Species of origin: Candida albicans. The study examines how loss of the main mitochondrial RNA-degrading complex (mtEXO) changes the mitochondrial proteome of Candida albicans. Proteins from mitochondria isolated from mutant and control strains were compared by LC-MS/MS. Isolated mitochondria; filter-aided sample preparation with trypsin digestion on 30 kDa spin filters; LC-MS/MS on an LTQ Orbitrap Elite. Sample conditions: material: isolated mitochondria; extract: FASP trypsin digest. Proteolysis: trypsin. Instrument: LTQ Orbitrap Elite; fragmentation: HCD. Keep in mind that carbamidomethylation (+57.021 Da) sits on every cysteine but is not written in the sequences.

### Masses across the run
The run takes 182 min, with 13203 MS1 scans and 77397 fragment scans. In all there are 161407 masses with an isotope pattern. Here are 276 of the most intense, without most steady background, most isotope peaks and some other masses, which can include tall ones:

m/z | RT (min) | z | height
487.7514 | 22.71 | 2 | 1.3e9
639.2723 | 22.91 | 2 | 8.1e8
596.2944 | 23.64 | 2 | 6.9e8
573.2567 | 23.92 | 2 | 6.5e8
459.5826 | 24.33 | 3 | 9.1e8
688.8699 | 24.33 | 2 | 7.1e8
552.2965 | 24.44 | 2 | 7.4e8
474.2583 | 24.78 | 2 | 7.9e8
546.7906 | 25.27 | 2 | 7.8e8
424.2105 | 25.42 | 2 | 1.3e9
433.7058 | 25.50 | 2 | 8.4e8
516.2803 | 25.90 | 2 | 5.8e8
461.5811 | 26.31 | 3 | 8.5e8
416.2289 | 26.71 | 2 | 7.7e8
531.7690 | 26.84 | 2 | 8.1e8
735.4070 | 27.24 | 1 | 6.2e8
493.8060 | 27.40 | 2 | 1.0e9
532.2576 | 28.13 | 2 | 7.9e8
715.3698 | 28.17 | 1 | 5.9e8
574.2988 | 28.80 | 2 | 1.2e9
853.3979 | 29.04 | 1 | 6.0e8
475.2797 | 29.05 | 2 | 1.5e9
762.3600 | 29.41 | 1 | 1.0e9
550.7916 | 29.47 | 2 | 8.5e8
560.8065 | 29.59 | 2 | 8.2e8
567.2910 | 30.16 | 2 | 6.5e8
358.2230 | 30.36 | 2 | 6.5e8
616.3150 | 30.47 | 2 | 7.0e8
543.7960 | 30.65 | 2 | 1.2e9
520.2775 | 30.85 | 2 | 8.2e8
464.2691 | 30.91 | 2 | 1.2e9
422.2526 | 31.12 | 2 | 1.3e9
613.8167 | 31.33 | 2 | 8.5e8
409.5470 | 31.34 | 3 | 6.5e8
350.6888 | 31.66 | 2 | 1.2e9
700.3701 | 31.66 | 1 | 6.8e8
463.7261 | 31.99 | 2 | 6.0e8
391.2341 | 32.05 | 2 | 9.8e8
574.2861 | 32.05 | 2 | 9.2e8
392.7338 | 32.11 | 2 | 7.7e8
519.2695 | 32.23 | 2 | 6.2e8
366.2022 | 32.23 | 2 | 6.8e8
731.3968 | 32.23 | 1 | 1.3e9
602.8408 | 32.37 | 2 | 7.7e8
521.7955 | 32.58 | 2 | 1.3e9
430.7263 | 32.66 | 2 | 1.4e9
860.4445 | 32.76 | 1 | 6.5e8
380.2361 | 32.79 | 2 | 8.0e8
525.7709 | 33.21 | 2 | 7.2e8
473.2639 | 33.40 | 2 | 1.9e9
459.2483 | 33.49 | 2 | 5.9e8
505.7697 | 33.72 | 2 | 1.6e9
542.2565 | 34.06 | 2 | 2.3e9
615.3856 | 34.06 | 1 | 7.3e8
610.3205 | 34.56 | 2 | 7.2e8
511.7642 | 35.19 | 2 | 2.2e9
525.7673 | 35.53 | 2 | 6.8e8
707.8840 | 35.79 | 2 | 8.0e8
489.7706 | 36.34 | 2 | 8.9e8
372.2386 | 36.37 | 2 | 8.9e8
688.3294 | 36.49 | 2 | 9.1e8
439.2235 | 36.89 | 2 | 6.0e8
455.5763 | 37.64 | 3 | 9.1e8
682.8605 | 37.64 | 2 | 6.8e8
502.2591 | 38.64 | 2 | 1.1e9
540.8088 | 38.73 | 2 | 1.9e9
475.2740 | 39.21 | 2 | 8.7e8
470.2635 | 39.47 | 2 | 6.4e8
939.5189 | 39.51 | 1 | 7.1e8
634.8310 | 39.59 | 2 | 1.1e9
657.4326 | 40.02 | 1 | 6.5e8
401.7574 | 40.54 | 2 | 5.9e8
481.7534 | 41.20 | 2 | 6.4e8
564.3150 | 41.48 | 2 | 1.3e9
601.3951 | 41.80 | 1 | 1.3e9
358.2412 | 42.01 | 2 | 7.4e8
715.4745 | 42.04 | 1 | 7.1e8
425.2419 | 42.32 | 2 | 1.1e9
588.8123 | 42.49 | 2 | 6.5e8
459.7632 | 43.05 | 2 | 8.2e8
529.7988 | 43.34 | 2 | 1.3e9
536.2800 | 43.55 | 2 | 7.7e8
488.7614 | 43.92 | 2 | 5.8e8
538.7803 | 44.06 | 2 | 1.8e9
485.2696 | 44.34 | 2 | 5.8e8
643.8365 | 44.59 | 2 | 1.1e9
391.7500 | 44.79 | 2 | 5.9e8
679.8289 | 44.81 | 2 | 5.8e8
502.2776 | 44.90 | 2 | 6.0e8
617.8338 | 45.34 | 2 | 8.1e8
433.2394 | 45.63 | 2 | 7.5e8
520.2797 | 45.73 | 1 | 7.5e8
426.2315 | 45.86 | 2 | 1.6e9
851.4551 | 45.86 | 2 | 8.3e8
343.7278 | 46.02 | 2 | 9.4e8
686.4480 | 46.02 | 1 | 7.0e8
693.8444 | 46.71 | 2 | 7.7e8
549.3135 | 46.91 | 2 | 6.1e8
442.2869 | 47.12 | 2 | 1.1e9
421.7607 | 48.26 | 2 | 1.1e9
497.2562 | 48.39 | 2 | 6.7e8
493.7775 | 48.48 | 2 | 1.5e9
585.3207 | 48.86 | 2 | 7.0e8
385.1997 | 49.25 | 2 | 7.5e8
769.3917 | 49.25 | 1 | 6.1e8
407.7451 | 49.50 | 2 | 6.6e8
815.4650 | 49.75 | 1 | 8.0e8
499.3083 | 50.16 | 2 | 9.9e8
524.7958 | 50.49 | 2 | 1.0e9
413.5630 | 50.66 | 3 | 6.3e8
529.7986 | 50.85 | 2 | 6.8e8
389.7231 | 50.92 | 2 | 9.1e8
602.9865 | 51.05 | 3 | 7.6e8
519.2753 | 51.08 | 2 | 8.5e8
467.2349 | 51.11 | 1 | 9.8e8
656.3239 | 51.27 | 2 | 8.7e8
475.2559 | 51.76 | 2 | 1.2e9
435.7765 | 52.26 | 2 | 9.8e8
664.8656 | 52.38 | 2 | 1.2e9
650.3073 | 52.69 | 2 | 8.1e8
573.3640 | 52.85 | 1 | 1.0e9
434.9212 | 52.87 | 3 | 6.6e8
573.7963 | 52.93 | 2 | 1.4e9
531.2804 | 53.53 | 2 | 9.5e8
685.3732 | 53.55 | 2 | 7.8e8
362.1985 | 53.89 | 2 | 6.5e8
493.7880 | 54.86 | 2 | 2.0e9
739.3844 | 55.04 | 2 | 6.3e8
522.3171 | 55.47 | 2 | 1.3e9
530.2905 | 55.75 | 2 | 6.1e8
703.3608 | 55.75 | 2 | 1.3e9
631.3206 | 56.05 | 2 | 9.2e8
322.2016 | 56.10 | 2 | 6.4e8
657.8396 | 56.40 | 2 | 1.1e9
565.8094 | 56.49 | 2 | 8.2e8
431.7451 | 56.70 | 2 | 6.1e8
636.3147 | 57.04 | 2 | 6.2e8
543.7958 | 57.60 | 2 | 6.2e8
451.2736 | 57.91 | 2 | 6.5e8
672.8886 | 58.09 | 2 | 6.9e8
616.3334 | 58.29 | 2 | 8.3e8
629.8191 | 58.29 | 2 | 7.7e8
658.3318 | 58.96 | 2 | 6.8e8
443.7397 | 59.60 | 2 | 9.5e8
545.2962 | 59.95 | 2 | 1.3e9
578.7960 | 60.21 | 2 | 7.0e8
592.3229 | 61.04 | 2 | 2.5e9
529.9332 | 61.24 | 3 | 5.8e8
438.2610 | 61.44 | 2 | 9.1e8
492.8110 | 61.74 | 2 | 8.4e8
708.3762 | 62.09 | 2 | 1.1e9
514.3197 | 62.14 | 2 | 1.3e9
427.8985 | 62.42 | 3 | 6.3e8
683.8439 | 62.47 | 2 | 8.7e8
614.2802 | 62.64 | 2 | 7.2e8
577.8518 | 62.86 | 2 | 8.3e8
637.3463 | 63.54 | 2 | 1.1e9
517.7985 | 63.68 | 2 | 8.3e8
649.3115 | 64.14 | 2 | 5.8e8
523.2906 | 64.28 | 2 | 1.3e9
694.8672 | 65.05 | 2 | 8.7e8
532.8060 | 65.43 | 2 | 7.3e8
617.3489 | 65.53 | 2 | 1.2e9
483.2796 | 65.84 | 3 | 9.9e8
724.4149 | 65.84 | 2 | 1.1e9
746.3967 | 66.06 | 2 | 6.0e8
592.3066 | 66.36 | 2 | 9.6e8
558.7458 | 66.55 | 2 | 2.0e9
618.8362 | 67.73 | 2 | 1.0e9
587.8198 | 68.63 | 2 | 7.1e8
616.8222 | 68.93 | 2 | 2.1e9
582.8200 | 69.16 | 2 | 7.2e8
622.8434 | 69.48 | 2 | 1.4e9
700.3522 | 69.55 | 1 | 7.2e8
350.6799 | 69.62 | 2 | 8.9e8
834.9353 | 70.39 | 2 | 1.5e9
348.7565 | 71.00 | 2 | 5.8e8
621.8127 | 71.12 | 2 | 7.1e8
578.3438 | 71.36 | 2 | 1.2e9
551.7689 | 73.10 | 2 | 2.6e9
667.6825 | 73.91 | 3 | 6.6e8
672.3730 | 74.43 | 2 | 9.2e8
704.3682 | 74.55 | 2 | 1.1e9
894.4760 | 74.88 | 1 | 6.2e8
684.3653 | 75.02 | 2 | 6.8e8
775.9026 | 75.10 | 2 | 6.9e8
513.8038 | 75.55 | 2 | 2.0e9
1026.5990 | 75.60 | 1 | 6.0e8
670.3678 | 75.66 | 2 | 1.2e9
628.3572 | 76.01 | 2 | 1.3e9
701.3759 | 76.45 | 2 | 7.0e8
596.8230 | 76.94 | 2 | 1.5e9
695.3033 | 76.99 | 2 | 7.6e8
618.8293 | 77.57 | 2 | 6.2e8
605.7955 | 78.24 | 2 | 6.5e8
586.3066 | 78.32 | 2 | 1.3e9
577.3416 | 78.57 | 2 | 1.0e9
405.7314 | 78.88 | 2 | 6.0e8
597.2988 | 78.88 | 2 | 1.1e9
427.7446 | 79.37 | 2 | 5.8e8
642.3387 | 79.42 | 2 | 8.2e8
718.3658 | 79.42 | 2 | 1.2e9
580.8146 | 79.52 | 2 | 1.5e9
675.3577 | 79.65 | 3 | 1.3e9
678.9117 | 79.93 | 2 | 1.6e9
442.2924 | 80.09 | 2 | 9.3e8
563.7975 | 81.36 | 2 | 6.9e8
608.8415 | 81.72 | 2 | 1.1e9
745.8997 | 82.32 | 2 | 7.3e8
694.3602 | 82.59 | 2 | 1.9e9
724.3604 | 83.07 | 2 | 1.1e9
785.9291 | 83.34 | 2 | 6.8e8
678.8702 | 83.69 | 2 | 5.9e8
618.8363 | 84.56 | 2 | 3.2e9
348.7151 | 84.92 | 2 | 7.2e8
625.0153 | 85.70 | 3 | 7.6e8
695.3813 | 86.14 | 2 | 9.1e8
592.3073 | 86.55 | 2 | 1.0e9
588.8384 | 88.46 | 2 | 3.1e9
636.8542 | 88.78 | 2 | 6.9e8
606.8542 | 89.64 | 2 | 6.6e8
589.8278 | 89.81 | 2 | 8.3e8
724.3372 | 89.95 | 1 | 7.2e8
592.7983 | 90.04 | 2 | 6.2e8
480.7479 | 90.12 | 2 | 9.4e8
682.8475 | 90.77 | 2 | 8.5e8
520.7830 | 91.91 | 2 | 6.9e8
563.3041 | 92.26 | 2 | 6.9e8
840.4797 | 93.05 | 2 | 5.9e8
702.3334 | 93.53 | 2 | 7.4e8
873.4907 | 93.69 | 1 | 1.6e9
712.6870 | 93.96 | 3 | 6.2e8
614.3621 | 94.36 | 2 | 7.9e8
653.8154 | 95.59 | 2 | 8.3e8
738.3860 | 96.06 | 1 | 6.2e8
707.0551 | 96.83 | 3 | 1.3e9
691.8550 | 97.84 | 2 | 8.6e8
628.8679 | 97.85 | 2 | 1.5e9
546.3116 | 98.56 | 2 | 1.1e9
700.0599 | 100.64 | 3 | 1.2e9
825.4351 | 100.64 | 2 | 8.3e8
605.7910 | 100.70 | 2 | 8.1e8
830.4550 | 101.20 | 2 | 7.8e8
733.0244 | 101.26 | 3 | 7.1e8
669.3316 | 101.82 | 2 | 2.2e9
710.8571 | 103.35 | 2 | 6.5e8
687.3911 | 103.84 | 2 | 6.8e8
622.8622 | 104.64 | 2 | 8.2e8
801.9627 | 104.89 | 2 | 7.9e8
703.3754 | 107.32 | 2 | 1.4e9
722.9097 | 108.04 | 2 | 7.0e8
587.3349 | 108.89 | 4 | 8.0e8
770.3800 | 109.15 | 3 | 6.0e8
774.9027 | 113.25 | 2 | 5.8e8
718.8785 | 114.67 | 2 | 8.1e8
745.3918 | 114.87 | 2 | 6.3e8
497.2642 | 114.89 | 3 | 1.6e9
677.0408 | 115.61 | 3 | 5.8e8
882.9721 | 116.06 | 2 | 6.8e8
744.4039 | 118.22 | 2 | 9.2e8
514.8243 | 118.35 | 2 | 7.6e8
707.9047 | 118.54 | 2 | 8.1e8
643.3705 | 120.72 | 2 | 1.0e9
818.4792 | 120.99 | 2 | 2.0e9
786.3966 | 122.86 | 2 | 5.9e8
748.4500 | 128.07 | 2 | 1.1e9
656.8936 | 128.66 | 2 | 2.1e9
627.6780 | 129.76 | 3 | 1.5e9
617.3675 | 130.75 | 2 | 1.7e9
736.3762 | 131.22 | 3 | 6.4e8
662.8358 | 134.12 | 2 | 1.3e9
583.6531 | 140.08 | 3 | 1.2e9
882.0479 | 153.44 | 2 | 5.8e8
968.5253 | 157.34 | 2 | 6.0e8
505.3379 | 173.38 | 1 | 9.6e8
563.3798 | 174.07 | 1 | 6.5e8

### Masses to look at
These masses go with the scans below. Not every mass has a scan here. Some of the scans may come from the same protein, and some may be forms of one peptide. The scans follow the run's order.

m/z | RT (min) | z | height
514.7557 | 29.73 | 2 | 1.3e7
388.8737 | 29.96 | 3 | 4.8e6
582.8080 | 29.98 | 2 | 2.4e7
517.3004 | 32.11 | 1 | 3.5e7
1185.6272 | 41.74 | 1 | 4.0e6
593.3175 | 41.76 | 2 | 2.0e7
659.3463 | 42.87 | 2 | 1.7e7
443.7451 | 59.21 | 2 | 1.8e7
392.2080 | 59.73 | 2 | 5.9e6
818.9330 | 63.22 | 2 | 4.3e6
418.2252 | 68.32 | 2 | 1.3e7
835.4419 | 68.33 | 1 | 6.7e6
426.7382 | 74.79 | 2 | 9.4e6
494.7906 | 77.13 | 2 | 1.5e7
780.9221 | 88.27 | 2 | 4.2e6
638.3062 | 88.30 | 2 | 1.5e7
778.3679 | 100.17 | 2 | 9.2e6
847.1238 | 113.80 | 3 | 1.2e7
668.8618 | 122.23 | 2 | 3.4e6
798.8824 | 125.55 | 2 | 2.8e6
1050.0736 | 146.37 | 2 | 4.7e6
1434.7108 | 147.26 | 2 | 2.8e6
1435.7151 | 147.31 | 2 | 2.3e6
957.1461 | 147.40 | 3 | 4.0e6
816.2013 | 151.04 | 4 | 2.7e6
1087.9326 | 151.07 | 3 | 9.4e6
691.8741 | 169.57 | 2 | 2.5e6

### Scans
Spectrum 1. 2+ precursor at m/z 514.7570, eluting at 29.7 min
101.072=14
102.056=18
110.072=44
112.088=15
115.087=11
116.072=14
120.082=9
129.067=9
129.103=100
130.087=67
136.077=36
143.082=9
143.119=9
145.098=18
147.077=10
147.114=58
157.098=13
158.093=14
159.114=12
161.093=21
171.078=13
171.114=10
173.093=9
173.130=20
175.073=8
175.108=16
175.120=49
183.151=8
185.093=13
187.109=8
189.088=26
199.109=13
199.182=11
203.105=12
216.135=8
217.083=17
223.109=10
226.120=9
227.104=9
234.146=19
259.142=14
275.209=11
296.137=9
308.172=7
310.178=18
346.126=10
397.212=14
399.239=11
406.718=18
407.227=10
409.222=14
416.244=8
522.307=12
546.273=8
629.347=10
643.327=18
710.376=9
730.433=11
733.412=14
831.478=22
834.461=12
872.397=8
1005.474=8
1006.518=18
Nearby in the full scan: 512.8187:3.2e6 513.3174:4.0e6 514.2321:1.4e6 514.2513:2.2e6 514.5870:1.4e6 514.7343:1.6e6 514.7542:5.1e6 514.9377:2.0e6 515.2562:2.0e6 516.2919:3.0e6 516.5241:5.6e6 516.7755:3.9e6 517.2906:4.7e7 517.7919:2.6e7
Plausible peptides:
1) TSEEALYSK at M+1 (99%)
From: Homoserine dehydrogenase (HOM6, Q5AIA2)
Ion assignments:
y1-H2O+ 129.103
y1-NH3+ 130.087
y1+ 147.114
immonium Y 136.077
b2+ 189.088
a2+ 161.093
y2+ 234.146
immonium E 102.056
y3+ 397.212
b2-H2O+ 171.078
int. SEE 346.126
y6+ 710.376
y2-H2O+ 216.135

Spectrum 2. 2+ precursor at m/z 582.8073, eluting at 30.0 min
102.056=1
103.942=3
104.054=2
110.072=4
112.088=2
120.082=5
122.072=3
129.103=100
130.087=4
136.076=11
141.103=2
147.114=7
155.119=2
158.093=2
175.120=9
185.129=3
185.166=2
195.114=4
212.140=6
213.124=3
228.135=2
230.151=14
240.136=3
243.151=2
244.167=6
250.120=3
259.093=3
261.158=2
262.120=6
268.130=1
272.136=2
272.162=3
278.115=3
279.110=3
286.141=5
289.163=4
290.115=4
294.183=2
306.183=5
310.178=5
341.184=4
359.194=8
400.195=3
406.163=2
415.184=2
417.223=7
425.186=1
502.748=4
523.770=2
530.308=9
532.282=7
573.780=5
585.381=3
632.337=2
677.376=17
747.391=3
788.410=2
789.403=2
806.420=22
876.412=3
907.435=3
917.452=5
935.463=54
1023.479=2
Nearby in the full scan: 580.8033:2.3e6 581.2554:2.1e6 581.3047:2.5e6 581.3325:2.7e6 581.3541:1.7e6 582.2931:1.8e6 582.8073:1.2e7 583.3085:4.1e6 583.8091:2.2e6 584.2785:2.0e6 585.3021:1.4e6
Plausible peptides:
1) TKEEFLQNR (99%)
From: Fad2p (FAD2, Q59WT3)
Ion assignments:
y7+ 935.463
y6+ 806.420
y5+ 677.376
b2+ 230.151
y1+ 175.120
y4+ 530.308
b3+ 359.194
y3+ 417.223
y8++ 532.282
b2-H2O+ 212.140
immonium F 120.082
y7-H2O+ 917.452
b3-H2O+ 341.184
y2+ 289.163
b2-NH3+ 213.124
y3-NH3+ 400.195
int. EE 259.093
y2-NH3+ 272.136
int. EEF 406.163
y1-NH3+ 158.093
y8-NH3++ 523.770
y6-H2O+ 788.410
immonium R-NH3 112.088
immonium E 102.056

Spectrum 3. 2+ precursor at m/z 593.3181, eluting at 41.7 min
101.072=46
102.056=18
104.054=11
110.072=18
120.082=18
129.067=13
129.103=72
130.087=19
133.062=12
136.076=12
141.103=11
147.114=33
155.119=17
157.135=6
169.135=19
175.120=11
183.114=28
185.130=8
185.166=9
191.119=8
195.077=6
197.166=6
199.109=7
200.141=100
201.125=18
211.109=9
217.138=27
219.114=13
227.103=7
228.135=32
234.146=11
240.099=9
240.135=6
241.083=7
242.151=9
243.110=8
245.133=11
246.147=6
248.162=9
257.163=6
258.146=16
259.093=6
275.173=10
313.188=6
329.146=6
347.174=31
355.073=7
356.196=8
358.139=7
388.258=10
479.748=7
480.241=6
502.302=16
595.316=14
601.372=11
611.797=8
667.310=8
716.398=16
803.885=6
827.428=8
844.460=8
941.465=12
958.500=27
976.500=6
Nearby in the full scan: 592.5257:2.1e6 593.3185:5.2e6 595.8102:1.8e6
Plausible peptides:
1) NLNQDVNLQK (99%)
From: Nucleoporin Nup120/160 beta-propeller domain-containing protein (CAALFM_C401660WA, A0A1D8PLF7)
Ion assignments:
a2+ 200.141
y1-H2O+ 129.103
immonium Q 101.072
y1+ 147.114
b2+ 228.135
y8+ 958.500
y1-NH3+ 130.087
y2-NH3+ 258.146
y6+ 716.398
y4+ 502.302
y5+ 601.372
y2+ 275.173
y3+ 388.258
b2-NH3+ 211.109
y7+ 844.460
int. LNQ 356.196
y7-NH3+ 827.428
b6-NH3+ 667.310
int. NQD 358.139
int. DVN 329.146
y2-H2O+ 257.163

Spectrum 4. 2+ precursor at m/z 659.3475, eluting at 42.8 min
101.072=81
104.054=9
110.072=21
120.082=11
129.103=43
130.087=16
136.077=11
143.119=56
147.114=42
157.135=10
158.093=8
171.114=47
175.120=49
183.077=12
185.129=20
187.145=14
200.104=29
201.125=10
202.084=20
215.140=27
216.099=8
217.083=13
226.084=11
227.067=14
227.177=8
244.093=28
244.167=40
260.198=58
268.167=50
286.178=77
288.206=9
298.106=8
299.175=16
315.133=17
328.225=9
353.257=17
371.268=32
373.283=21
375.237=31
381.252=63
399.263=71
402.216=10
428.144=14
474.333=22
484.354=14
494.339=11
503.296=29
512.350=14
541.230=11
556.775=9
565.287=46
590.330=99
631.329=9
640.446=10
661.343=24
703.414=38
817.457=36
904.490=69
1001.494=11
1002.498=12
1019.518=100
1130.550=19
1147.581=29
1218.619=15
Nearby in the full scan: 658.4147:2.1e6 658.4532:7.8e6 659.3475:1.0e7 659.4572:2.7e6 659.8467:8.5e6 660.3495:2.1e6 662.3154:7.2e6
Plausible peptides:
1) VAQDSNLSQSLR (99%)
From: Nucleoporin Nup120/160 beta-propeller domain-containing protein (CAALFM_C401660WA, A0A1D8PLF7)
Ion assignments:
y9+ 1019.518
y5+ 590.330
immonium Q 101.072
y8+ 904.490
a2+ 143.119
y1+ 175.120
b2+ 171.114
y10-H2O++ 565.287
y6+ 703.414
y7+ 817.457
y3+ 375.237
int. AQ 200.104
y4+ 503.296
y10+ 1147.581
int. QD 244.093
int. SN 202.084
y10-NH3+ 1130.550
int. AQD 315.133
b3+ 299.175
y11+ 1218.619
y9-NH3+ 1002.498
int. LS 201.125
y2+ 288.206
y1-NH3+ 158.093
int. SQ 216.099

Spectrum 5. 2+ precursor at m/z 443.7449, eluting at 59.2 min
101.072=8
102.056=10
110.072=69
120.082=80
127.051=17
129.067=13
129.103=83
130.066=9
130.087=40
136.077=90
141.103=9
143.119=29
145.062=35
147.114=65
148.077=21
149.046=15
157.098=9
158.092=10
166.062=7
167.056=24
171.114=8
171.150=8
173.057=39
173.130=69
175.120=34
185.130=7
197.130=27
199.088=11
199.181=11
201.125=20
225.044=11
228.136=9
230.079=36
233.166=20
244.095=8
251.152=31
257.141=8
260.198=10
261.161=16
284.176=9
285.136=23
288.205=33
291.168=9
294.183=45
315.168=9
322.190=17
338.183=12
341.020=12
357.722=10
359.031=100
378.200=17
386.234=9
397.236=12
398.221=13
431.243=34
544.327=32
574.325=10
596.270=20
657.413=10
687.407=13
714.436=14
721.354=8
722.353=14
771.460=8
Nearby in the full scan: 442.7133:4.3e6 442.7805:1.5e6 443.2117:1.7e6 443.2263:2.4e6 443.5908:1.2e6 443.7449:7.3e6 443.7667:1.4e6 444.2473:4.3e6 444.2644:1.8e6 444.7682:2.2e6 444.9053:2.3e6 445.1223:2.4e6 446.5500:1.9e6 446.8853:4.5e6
Plausible peptides:
1) DGGLLHFK (99%)
From: Nucleoporin Nup120/160 beta-propeller domain-containing protein (CAALFM_C401660WA, A0A1D8PLF7)
Ion assignments:
y1-H2O+ 129.103
immonium F 120.082
immonium H 110.072
y1+ 147.114
y2+ 294.183
y1-NH3+ 130.087
b2+ 173.057
b3+ 230.079
a2+ 145.062
y3+ 431.243
y4+ 544.327
y6+ 714.436
int. LHF 398.221
y6++ 357.722
y5+ 657.413
y7++ 386.234
int. GGL 228.136
y7+ 771.460

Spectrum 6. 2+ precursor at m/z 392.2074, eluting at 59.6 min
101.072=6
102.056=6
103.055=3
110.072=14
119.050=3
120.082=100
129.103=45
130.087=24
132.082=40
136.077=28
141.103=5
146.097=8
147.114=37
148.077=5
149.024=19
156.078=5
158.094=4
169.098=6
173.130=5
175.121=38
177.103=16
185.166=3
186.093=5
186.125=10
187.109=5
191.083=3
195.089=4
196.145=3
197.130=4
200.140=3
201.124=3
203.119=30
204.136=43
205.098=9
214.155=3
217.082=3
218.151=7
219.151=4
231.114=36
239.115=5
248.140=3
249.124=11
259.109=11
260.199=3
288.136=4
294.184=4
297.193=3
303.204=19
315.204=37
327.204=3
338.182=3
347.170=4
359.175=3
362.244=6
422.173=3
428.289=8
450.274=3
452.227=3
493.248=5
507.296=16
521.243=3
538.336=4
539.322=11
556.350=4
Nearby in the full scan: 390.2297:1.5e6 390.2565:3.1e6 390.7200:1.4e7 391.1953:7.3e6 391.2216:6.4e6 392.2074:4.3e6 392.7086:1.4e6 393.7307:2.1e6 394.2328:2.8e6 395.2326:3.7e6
Plausible peptides:
1) EFGFVGK (90%)
From: Fad2p (FAD2, Q59WT3)
Ion assignments:
immonium F 120.082
y1-H2O+ 129.103
y2+ 204.136
y1+ 147.114
y1-NH3+ 130.087
y3+ 303.204
y5+ 507.296
a2+ 249.124
b2-H2O+ 259.109
y2-H2O+ 186.125
a1+ 102.056
y2-NH3+ 187.109
y4+ 450.274

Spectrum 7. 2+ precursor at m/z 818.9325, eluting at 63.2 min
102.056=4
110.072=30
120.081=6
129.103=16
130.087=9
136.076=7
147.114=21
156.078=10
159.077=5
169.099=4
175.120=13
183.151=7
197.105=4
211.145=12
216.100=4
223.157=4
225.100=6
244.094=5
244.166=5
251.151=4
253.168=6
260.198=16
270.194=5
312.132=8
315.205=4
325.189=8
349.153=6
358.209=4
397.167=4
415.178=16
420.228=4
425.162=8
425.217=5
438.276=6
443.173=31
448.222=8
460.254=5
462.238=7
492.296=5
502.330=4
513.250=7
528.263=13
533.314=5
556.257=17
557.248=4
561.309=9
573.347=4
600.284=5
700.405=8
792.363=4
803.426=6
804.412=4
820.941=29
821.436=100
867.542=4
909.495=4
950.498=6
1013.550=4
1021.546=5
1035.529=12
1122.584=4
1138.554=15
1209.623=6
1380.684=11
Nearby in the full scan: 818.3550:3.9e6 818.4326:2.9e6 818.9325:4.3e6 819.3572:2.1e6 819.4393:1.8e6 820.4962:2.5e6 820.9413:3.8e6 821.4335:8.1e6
Plausible peptides:
1) LPLNYPTIDNHNPK at M+1 (85%)
2) something else (15%)
From: Nucleoporin Nup120/160 beta-propeller domain-containing protein (CAALFM_C401660WA, A0A1D8PLF7)
Ion assignments:
immonium H 110.072
y1+ 147.114
y1-H2O+ 129.103
y9+ 1035.529
b2+ 211.145
y1-NH3+ 130.087
immonium Y 136.076
a2+ 183.151
b4+ 438.276
y2+ 244.166
y3+ 358.209

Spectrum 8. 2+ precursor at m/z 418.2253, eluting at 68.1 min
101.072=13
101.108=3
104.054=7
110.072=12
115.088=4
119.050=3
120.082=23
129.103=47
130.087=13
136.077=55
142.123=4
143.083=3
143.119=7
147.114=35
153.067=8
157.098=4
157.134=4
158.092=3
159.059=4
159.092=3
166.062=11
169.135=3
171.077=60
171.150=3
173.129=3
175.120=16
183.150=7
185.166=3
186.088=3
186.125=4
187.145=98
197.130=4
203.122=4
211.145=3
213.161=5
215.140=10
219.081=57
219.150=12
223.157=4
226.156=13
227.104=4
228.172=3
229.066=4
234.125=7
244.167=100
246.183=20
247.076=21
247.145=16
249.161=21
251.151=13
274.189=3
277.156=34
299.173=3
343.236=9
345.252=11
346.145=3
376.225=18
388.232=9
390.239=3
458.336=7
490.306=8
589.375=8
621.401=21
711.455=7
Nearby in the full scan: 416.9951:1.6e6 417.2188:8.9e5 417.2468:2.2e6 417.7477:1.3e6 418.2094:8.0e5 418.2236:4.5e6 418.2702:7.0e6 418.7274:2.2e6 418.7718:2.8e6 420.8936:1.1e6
Plausible peptides:
1) DMVFVPK (99%)
From: Fad2p (FAD2, Q59WT3)
Ion assignments:
y2+ 244.167
a2+ 219.081
y1-H2O+ 129.103
y1+ 147.114
immonium F 120.082
b2+ 247.076
y1-NH3+ 130.087
y2-H2O+ 226.156
y3+ 343.236
y4+ 490.306
y5+ 589.375
immonium M 104.054
b2-H2O+ 229.066
b3+ 346.145
immonium K 101.108

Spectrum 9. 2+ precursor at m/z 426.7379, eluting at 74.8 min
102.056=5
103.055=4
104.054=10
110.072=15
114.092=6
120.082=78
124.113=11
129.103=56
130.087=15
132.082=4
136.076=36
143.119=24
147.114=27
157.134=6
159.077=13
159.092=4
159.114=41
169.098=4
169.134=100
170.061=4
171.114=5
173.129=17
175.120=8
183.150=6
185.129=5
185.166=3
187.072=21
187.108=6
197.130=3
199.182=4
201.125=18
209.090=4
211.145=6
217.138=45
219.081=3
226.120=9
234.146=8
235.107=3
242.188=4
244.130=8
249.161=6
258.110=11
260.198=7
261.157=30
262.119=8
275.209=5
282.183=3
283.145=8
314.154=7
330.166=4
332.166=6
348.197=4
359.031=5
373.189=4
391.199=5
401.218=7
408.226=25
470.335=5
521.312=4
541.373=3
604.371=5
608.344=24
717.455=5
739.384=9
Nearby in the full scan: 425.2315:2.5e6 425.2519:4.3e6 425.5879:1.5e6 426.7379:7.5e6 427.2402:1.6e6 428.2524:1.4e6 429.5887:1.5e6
Plausible peptides:
1) LMSIFNK (99%)
From: Nucleoporin Nup120/160 beta-propeller domain-containing protein (CAALFM_C401660WA, A0A1D8PLF7)
Ion assignments:
immonium F 120.082
y1-H2O+ 129.103
a2+ 217.138
y2+ 261.157
y1+ 147.114
y3+ 408.226
y5+ 608.344
y1-NH3+ 130.087
immonium M 104.054
y6+ 739.384
y2-NH3+ 244.130
b3-H2O+ 314.154
b3+ 332.166
y3-NH3+ 391.199
y4+ 521.312

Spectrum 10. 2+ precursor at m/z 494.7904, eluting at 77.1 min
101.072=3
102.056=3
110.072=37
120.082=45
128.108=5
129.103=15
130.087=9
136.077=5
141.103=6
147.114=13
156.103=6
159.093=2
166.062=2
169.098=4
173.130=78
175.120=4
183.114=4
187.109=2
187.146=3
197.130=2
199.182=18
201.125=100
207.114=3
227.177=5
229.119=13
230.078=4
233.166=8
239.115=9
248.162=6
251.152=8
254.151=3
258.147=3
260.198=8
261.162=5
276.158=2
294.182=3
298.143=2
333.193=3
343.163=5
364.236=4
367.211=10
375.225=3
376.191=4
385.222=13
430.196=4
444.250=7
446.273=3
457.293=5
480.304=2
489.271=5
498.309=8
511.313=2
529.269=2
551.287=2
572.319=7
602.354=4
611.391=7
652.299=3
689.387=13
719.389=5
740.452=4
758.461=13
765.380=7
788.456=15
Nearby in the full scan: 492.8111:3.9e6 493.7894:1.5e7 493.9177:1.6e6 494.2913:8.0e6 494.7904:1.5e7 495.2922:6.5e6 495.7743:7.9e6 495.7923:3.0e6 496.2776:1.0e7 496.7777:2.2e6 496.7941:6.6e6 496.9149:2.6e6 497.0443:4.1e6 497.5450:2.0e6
Plausible peptides:
1) SIVSLNDLK (99%)
From: Nucleoporin Nup120/160 beta-propeller domain-containing protein (CAALFM_C401660WA, A0A1D8PLF7)
Ion assignments:
b2+ 201.125
a2+ 173.130
y1-H2O+ 129.103
y7+ 788.456
y6+ 689.387
y1+ 147.114
y1-NH3+ 130.087
y2+ 260.198
y4+ 489.271
int. LND 343.163
y5+ 602.354
int. VS-H2O 169.098
int. SLND 430.196
b2-H2O+ 183.114
int. ND 230.078
y3+ 375.225
int. VS 187.109
Probably co-isolated: DIFLIHTK, 2+, precursor 493.79. Ions: b2+ 229.119, y2+ 248.162, b3+ 376.191, y3+ 385.222, y4+ 498.309, y5+ 611.391, y6+ 758.461

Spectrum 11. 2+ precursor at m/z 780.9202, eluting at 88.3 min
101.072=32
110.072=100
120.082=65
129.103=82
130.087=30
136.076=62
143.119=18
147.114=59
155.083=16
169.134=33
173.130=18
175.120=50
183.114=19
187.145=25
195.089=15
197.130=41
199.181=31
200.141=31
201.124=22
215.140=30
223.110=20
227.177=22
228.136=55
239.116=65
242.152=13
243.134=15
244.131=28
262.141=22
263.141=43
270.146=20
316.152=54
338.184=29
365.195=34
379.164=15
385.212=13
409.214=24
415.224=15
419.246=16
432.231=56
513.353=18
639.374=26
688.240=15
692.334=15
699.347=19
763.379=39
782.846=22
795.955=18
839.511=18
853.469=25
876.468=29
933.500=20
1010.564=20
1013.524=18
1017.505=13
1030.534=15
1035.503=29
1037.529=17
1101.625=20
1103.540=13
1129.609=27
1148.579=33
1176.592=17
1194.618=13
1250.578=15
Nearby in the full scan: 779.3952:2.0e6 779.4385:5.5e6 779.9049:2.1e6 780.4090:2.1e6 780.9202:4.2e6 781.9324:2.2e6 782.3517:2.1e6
Plausible peptides:
1) LNHFNPNSLIFDK at M+2 (90%)
From: Fad2p (FAD2, Q59WT3)
Ion assignments:
immonium H 110.072
y1-H2O+ 129.103
immonium F 120.082
y1+ 147.114
b2+ 228.136
b3+ 365.195
a2+ 200.141
y1-NH3+ 130.087
y2-H2O+ 244.131
y3+ 409.214
y2+ 262.141
y8+ 933.500
b9+ 1037.529
y10-H2O+ 1176.592
y9-NH3+ 1030.534
y10+ 1194.618

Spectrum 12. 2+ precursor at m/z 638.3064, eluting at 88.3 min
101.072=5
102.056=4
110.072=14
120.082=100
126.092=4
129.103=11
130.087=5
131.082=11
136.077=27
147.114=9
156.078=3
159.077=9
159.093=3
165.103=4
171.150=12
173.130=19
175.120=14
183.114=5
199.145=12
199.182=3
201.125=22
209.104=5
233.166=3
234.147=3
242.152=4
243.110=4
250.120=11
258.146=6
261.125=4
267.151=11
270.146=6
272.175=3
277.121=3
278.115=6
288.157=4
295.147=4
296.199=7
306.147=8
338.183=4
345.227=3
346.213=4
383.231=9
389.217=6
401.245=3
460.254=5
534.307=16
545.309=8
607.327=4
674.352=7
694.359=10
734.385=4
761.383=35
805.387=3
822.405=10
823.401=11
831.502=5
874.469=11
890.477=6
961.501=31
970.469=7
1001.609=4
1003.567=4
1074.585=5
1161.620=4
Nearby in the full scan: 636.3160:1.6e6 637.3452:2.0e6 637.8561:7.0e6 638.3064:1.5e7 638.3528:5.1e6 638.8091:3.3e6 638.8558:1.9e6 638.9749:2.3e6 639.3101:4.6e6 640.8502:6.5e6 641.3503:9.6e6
Plausible peptides:
1) SAFFESFANQK (99%)
From: Nucleoporin Nup120/160 beta-propeller domain-containing protein (CAALFM_C401660WA, A0A1D8PLF7)
Ion assignments:
immonium F 120.082
y7+ 823.401
a2+ 131.082
y1-H2O+ 129.103
y6+ 694.359
b2+ 159.077
y1+ 147.114
b3+ 306.147
y8+ 970.469
y3+ 389.217
y2-NH3+ 258.146
y1-NH3+ 130.087
y4+ 460.254
immonium Q 101.072
immonium E 102.056
y5+ 607.327
y7-H2O+ 805.387
Probably co-isolated: LSISISEAEVAR, 2+, precursor 637.85. Ions: y1+ 175.120, b2+ 201.125, y3+ 345.227, b4+ 401.245, y5+ 545.309, y6+ 674.352, y7+ 761.383, y8+ 874.469, y9+ 961.501, y10+ 1074.585, y11+ 1161.620

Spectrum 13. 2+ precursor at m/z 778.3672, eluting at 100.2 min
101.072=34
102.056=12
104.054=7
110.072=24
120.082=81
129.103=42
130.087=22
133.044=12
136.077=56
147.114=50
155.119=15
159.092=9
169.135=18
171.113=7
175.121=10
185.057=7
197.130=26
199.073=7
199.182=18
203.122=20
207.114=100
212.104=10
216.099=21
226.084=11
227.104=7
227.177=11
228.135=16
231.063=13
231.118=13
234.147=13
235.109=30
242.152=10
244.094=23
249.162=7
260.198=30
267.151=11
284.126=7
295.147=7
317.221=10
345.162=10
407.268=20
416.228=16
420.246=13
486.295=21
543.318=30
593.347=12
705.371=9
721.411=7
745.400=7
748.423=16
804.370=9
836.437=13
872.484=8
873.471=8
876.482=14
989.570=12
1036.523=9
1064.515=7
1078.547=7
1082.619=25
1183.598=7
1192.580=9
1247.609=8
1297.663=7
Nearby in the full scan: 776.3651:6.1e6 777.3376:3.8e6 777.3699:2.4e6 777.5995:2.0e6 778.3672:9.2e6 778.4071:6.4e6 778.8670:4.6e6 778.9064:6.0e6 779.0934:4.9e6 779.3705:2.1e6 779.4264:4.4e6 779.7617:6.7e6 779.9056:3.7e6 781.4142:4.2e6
Plausible peptides:
1) SFENNQDQWFLK (99%)
From: Nucleoporin Nup120/160 beta-propeller domain-containing protein (CAALFM_C401660WA, A0A1D8PLF7)
Ion assignments:
a2+ 207.114
immonium F 120.082
y1+ 147.114
y1-H2O+ 129.103
immonium Q 101.072
y2+ 260.198
b2+ 235.109
y1-NH3+ 130.087
y3+ 407.268
y6+ 836.437
y4+ 593.347
immonium E 102.056
y9+ 1192.580
immonium W 159.092
y8+ 1078.547
y5+ 721.411
Probably co-isolated: VMNEPLDGLTPEIK, 2+, precursor 778.41. Ions: b2+ 231.118, b3+ 345.162, y4+ 486.295, y8+ 872.484, y10+ 1082.619

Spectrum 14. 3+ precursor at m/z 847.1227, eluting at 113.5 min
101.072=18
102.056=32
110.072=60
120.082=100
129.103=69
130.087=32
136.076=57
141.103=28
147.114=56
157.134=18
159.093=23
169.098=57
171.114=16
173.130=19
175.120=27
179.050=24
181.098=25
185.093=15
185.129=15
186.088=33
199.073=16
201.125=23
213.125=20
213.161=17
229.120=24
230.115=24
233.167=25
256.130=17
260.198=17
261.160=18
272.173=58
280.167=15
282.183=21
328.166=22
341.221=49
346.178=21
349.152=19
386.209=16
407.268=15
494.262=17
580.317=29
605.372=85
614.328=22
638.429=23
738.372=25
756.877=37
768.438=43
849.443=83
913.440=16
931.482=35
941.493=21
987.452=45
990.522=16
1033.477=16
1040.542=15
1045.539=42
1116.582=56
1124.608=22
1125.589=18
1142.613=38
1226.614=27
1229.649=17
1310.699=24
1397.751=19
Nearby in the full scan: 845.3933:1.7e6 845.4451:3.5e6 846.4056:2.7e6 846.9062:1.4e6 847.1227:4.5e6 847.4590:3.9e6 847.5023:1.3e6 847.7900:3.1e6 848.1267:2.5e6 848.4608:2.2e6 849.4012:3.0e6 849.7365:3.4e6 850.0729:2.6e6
Plausible peptides:
1) KPTVLVDNTSSPAIANYYPTFIK (99%)
From: Homoserine dehydrogenase (HOM6, Q5AIA2)
Ion assignments:
immonium F 120.082
y5+ 605.372
y1-H2O+ 129.103
immonium Y 136.076
y1+ 147.114
y9+ 1116.582
y6+ 768.438
y8+ 1045.539
b11+ 1142.613
y1-NH3+ 130.087
b13+ 1310.699
b6+ 638.429
int. PTF-H2O 328.166
b11-H2O+ 1124.608
int. PTF 346.178
int. PAI 282.183
int. ANY 349.152
y12+ 1397.751
b11-NH3+ 1125.589
y10+ 1229.649
int. SPA 256.130
y2+ 260.198
y3+ 407.268

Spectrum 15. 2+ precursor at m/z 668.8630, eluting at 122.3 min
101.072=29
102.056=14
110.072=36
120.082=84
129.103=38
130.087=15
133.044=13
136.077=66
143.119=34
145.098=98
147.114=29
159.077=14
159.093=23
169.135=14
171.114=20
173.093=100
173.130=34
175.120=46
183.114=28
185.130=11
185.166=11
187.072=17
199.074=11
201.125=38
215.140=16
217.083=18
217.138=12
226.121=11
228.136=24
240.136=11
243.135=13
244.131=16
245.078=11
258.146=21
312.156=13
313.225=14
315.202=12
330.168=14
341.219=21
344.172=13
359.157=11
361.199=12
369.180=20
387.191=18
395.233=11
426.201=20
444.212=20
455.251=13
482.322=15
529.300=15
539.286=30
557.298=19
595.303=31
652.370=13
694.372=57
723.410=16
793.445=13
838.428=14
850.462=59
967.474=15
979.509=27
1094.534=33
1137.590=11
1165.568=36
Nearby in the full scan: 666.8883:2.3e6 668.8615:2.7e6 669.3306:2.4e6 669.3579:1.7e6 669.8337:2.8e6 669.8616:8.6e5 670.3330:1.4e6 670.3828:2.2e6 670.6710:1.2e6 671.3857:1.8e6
Plausible peptides:
1) ISANDITNLFTK (90%)
From: Nucleoporin Nup120/160 beta-propeller domain-containing protein (CAALFM_C401660WA, A0A1D8PLF7)
Ion assignments:
immonium F 120.082
y1-H2O+ 129.103
b2+ 201.125
a2+ 173.130
y1+ 147.114
b2-H2O+ 183.114
b4-NH3+ 369.180
y6+ 723.410
y1-NH3+ 130.087
y3+ 395.233
Probably co-isolated: TAADEGVVSFWR, 2+, precursor 669.33. Ions: b2+ 173.093, y1+ 175.120, b3+ 244.131, b4+ 359.157, y2+ 361.199, y5+ 694.372, y7+ 850.462, y9+ 1094.534, y10+ 1165.568

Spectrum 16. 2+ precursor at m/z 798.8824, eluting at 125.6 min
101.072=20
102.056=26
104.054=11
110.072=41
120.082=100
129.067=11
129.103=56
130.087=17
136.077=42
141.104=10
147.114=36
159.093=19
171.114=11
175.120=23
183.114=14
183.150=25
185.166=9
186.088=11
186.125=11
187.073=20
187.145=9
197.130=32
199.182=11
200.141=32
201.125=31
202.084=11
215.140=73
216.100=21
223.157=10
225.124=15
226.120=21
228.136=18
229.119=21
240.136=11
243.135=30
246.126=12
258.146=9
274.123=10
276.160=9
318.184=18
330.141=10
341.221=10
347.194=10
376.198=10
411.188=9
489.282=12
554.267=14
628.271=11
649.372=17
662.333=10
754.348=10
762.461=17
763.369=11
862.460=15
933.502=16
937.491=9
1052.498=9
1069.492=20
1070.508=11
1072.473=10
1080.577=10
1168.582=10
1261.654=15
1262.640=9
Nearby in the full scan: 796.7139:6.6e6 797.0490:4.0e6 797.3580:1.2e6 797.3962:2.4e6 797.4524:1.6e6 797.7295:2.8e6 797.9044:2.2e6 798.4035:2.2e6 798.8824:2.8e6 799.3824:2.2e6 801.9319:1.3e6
Plausible peptides:
1) ELEGVESVAEFMEK (90%)
From: a variant or close relative of Homoserine dehydrogenase (HOM6, Q5AIA2)
Ion assignments:
immonium F 120.082
a2+ 215.140
y1-H2O+ 129.103
y1+ 147.114
b2+ 243.135
a1+ 102.056
y9+ 1069.492
y1-NH3+ 130.087
b2-H2O+ 225.124
y4+ 554.267
immonium M 104.054
y6+ 754.348
y2+ 276.160
y2-H2O+ 258.146
b4-H2O+ 411.188

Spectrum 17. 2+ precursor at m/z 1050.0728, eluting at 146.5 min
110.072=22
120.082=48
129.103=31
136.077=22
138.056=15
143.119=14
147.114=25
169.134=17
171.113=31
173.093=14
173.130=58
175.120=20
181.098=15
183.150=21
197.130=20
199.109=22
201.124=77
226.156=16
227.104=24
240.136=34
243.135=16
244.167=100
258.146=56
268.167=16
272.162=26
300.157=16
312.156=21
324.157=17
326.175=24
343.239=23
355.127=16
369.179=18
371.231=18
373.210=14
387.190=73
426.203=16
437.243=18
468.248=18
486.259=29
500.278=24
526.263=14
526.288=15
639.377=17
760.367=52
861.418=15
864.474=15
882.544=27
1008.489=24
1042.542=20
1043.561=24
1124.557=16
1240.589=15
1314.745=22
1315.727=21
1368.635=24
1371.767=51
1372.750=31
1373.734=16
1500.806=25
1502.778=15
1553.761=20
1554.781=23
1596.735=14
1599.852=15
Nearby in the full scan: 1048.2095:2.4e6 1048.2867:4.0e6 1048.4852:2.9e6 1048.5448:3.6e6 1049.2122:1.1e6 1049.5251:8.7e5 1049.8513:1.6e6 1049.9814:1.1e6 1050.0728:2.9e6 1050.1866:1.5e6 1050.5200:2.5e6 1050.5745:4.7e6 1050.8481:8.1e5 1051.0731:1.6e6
Plausible peptides:
1) ISGLEVEGPTSFPVESLIPK (99%)
From: Homoserine dehydrogenase (HOM6, Q5AIA2)
Ion assignments:
y2+ 244.167
b2+ 201.124
int. SGLE 387.190
a2+ 173.130
b3+ 258.146
y13+ 1371.767
immonium F 120.082
b3-H2O+ 240.136
y1-H2O+ 129.103
y8+ 882.544
y1+ 147.114
y14+ 1500.806
int. PVE 326.175
b5+ 500.278
a4+ 343.239
y12+ 1314.745
b4+ 371.231
int. PVESLI 639.377
int. GLE 300.157
y2-H2O+ 226.156
int. PVESL 526.288

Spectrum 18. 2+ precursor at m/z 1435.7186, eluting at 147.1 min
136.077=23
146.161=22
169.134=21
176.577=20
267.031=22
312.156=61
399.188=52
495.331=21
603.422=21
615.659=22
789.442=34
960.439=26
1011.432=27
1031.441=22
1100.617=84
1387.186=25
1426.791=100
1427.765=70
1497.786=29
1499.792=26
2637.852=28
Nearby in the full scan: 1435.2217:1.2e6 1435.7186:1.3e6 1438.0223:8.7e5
Plausible peptides:
1) DYSPVDLSTYETAPTQPTLSLDDLVK at M+2 (60%)
2) something else (40%)
From: Homoserine dehydrogenase (HOM6, Q5AIA2), if the peptide is right
Ion assignments:
y13+ 1426.791
y10+ 1100.617
int. PVD 312.156
int. SPVD 399.188
y7+ 789.442
y14+ 1497.786
b9-H2O+ 960.439
immonium Y 136.077

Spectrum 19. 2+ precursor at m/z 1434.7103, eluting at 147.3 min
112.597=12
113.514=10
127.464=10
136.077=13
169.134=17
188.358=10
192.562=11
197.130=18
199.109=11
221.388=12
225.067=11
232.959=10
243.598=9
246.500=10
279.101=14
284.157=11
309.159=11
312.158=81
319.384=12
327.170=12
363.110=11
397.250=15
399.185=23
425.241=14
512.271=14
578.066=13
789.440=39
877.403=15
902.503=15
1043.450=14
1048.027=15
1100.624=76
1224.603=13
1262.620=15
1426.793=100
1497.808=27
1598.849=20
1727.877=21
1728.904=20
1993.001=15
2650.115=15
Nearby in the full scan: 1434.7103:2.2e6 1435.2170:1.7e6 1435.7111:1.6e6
Plausible peptides:
1) DYSPVDLSTYETAPTQPTLSLDDLVK (90%)
From: Homoserine dehydrogenase (HOM6, Q5AIA2)
Ion assignments:
y13+ 1426.793
int. PVD 312.158
y10+ 1100.624
y7+ 789.440
y14+ 1497.808
y16+ 1727.877
y15+ 1598.849
int. PV 197.130
int. PV-CO 169.134
y8+ 902.503
b8+ 877.403
b2+ 279.101
int. PVDLS 512.271
int. PVDL 425.241
immonium Y 136.077
int. PTQ 327.170
int. PT 199.109
int. PTQ-H2O 309.159

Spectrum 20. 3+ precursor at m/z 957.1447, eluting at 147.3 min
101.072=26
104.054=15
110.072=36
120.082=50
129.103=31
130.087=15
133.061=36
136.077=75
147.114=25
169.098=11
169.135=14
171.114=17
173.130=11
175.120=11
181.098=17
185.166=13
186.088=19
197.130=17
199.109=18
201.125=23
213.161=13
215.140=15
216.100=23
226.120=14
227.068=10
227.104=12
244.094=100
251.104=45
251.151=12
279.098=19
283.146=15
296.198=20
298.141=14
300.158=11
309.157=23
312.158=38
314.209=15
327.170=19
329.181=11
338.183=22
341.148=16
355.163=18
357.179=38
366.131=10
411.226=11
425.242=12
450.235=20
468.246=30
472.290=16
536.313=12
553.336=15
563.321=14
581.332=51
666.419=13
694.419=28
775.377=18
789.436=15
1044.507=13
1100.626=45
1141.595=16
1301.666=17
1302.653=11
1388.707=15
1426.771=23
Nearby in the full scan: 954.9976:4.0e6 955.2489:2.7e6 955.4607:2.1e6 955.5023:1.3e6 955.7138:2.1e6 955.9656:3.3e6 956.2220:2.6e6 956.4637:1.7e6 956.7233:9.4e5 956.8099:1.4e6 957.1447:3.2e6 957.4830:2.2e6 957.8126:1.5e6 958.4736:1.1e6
Plausible peptides:
1) DYSPVDLSTYETAPTQPTLSLDDLVK at M+1 (60%)
2) something else (40%)
From: Homoserine dehydrogenase (HOM6, Q5AIA2), if the peptide is right
Ion assignments:
immonium Y 136.077
a2+ 251.104
y10+ 1100.626
y1-H2O+ 129.103
immonium Q 101.072
y1+ 147.114
y13+ 1426.771
b2+ 279.098
y7+ 789.436
y1-NH3+ 130.087
b3+ 366.131

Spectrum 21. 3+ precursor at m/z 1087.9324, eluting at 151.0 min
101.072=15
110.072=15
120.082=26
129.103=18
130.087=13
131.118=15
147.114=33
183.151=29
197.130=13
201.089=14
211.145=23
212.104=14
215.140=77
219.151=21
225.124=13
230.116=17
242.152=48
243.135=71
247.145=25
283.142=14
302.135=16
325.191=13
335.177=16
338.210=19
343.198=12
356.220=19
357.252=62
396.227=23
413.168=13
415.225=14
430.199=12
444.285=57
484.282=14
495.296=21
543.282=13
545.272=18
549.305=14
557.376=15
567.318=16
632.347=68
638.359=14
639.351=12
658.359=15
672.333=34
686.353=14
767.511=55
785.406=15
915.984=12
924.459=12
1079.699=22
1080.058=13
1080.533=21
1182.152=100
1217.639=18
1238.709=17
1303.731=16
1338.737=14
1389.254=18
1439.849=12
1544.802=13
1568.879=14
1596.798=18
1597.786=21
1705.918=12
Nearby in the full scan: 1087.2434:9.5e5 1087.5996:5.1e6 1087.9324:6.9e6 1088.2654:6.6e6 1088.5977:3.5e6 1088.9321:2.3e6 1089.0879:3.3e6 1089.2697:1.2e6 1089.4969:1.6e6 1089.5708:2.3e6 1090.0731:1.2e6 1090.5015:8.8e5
Plausible peptides:
1) EILQTAELPGAGLVYHECTVGAALPIISPLK at M+1 (99%)
From: Homoserine dehydrogenase (HOM6, Q5AIA2)
Ion assignments:
y23++ 1182.152
a2+ 215.140
b2+ 243.135
y3+ 357.252
y4+ 444.285
y7+ 767.511
int. LQ 242.152
y1+ 147.114
int. LP-CO 183.151
int. LP 211.145
int. PGAGL 396.227
y11+ 1079.699
int. PGAGLV 495.296
b3-H2O+ 338.210
b3+ 356.220
y27++ 1389.254
y1-H2O+ 129.103
int. QT 230.116
y24++ 1238.709
int. TAE 302.135
b5-H2O+ 567.318
y5+ 557.376
b7+ 785.406
immonium H 110.072
immonium Q 101.072
b6-H2O+ 638.359
int. QT-H2O 212.104
int. AE 201.089
y26++ 1338.737
int. PGAG 283.142
y15+ 1568.879
int. TAEL 415.225
b4+ 484.282
b2-H2O+ 225.124
int. LQT-H2O 325.191
y1-NH3+ 130.087
y16+ 1705.918
int. LQT 343.198
int. QTAE 430.199
y14+ 1439.849
b6-NH3+ 639.351

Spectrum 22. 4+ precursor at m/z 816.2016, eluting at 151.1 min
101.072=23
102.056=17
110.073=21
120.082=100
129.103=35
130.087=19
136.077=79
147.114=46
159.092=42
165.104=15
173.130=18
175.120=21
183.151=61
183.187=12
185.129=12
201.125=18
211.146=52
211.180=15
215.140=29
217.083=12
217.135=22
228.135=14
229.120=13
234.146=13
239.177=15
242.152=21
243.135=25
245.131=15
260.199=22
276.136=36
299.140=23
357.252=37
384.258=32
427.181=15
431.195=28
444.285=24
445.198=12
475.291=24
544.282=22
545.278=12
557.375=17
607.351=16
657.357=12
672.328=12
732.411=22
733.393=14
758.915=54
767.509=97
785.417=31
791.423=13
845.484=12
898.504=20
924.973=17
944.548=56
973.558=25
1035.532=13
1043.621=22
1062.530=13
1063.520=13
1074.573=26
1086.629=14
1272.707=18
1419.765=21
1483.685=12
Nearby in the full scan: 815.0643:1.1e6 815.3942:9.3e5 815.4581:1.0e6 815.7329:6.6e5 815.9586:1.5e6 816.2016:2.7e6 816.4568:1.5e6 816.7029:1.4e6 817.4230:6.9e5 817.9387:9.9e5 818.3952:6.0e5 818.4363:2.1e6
Plausible peptides:
1) EILQTAELPGAGLVYHECTVGAALPIISPLK at M+1 (90%)
From: Homoserine dehydrogenase (HOM6, Q5AIA2)
Ion assignments:
y7+ 767.509
immonium Y 136.077
y1+ 147.114
y3+ 357.252
y1-H2O+ 129.103
y7++ 384.258
b7+ 785.417
a2+ 215.140
b2+ 243.135
y4+ 444.285
immonium Q 101.072
y2+ 260.199
immonium H 110.073
int. AGL 242.152
b8+ 898.504
y1-NH3+ 130.087
y5+ 557.375
a1+ 102.056
int. VGA 228.135
b10-NH3+ 1035.532

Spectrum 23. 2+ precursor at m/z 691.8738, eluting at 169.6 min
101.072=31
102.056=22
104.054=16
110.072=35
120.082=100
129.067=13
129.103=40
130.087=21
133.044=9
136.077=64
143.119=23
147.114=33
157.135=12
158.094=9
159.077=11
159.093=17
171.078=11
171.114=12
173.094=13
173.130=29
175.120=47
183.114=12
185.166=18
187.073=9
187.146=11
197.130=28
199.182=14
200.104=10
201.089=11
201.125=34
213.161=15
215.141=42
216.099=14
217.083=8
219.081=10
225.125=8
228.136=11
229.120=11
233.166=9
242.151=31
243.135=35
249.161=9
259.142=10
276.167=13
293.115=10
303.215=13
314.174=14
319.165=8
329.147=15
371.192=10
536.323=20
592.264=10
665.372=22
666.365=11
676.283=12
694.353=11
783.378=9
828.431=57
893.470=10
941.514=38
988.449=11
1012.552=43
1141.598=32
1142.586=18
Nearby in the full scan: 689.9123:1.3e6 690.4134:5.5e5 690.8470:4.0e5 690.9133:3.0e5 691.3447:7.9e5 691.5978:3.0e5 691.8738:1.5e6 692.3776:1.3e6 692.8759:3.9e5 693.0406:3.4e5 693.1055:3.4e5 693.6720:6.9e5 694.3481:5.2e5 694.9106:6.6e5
Plausible peptides:
1) GAIEALYEFITR (99%)
From: Nucleoporin Nup120/160 beta-propeller domain-containing protein (CAALFM_C401660WA, A0A1D8PLF7)
Ion assignments:
immonium F 120.082
immonium Y 136.077
y6+ 828.431
y1+ 175.120
y8+ 1012.552
int. IT 215.141
y7+ 941.514
int. IE 243.135
y9+ 1141.598
a2+ 101.072
b3+ 242.151
int. IT-H2O 197.130
immonium E 102.056
y5+ 665.372
y4+ 536.323
int. AIE 314.174
y2+ 276.167
b2+ 129.067
int. EA-CO 173.094
int. IT-CO 187.146
int. EA 201.089
b4+ 371.192
int. YE 293.115
y2-NH3+ 259.142
y1-NH3+ 158.094
int. IE-H2O 225.125

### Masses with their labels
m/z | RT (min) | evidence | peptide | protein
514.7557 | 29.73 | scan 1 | TSEEALYSK at M+1 | HOM6
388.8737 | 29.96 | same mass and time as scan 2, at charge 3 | TKEEFLQNR | FAD2
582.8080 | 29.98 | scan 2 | TKEEFLQNR | FAD2
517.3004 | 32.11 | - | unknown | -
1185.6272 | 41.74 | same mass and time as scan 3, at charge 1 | NLNQDVNLQK | Nucleoporin Nup120/160 beta-propeller domain-containing protein (A0A1D8PLF7)
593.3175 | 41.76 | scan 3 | NLNQDVNLQK | Nucleoporin Nup120/160 beta-propeller domain-containing protein (A0A1D8PLF7)
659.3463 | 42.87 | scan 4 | VAQDSNLSQSLR | Nucleoporin Nup120/160 beta-propeller domain-containing protein (A0A1D8PLF7)
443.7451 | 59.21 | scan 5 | DGGLLHFK | Nucleoporin Nup120/160 beta-propeller domain-containing protein (A0A1D8PLF7)
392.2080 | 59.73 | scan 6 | EFGFVGK | FAD2
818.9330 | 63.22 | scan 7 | LPLNYPTIDNHNPK at M+1 | Nucleoporin Nup120/160 beta-propeller domain-containing protein (A0A1D8PLF7)
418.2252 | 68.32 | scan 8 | DMVFVPK | FAD2
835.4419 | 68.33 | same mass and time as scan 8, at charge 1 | DMVFVPK | FAD2
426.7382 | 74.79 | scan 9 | LMSIFNK | Nucleoporin Nup120/160 beta-propeller domain-containing protein (A0A1D8PLF7)
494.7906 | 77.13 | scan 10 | SIVSLNDLK | Nucleoporin Nup120/160 beta-propeller domain-containing protein (A0A1D8PLF7)
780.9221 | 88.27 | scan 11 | LNHFNPNSLIFDK at M+2 | FAD2
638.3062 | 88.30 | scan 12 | SAFFESFANQK | Nucleoporin Nup120/160 beta-propeller domain-containing protein (A0A1D8PLF7)
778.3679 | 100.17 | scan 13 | SFENNQDQWFLK | Nucleoporin Nup120/160 beta-propeller domain-containing protein (A0A1D8PLF7)
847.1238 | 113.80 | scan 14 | KPTVLVDNTSSPAIANYYPTFIK | HOM6
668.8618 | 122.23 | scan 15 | ISANDITNLFTK | Nucleoporin Nup120/160 beta-propeller domain-containing protein (A0A1D8PLF7)
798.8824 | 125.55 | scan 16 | ELEGVESVAEFMEK | a variant or close relative of HOM6
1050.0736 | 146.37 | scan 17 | ISGLEVEGPTSFPVESLIPK | HOM6
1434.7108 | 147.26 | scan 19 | DYSPVDLSTYETAPTQPTLSLDDLVK | HOM6
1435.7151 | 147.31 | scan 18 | DYSPVDLSTYETAPTQPTLSLDDLVK at M+2 (uncertain) | HOM6, if the peptide is right
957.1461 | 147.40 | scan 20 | DYSPVDLSTYETAPTQPTLSLDDLVK at M+1 (uncertain) | HOM6, if the peptide is right
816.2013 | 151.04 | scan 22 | EILQTAELPGAGLVYHECTVGAALPIISPLK at M+1 | HOM6
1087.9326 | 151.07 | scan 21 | EILQTAELPGAGLVYHECTVGAALPIISPLK at M+1 | HOM6
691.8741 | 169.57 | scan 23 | GAIEALYEFITR | Nucleoporin Nup120/160 beta-propeller domain-containing protein (A0A1D8PLF7)

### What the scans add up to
- Scans 1, 14, 16, 17, 19, 21 and 22: 6 peptides of Homoserine dehydrogenase (HOM6, Q5AIA2) or of its close relatives. Scans 18 and 20 may belong here too.
- Scans 2, 6, 8 and 11: 4 peptides of Fad2p (FAD2, Q59WT3). These scans cover residues 189-204, 253-265 and 346-352 of its 436 residues.
- Scans 3, 4, 5, 7, 9, 10, 12, 13, 15 and 23: 10 peptides of Nucleoporin Nup120/160 beta-propeller domain-containing protein (CAALFM_C401660WA, A0A1D8PLF7). These scans cover residues 24-37, 189-196, 535-545, 553-559, 582-593, 831-840, 979-990, 1021-1032, 1063-1074 and 1088-1096 of its 1114 residues.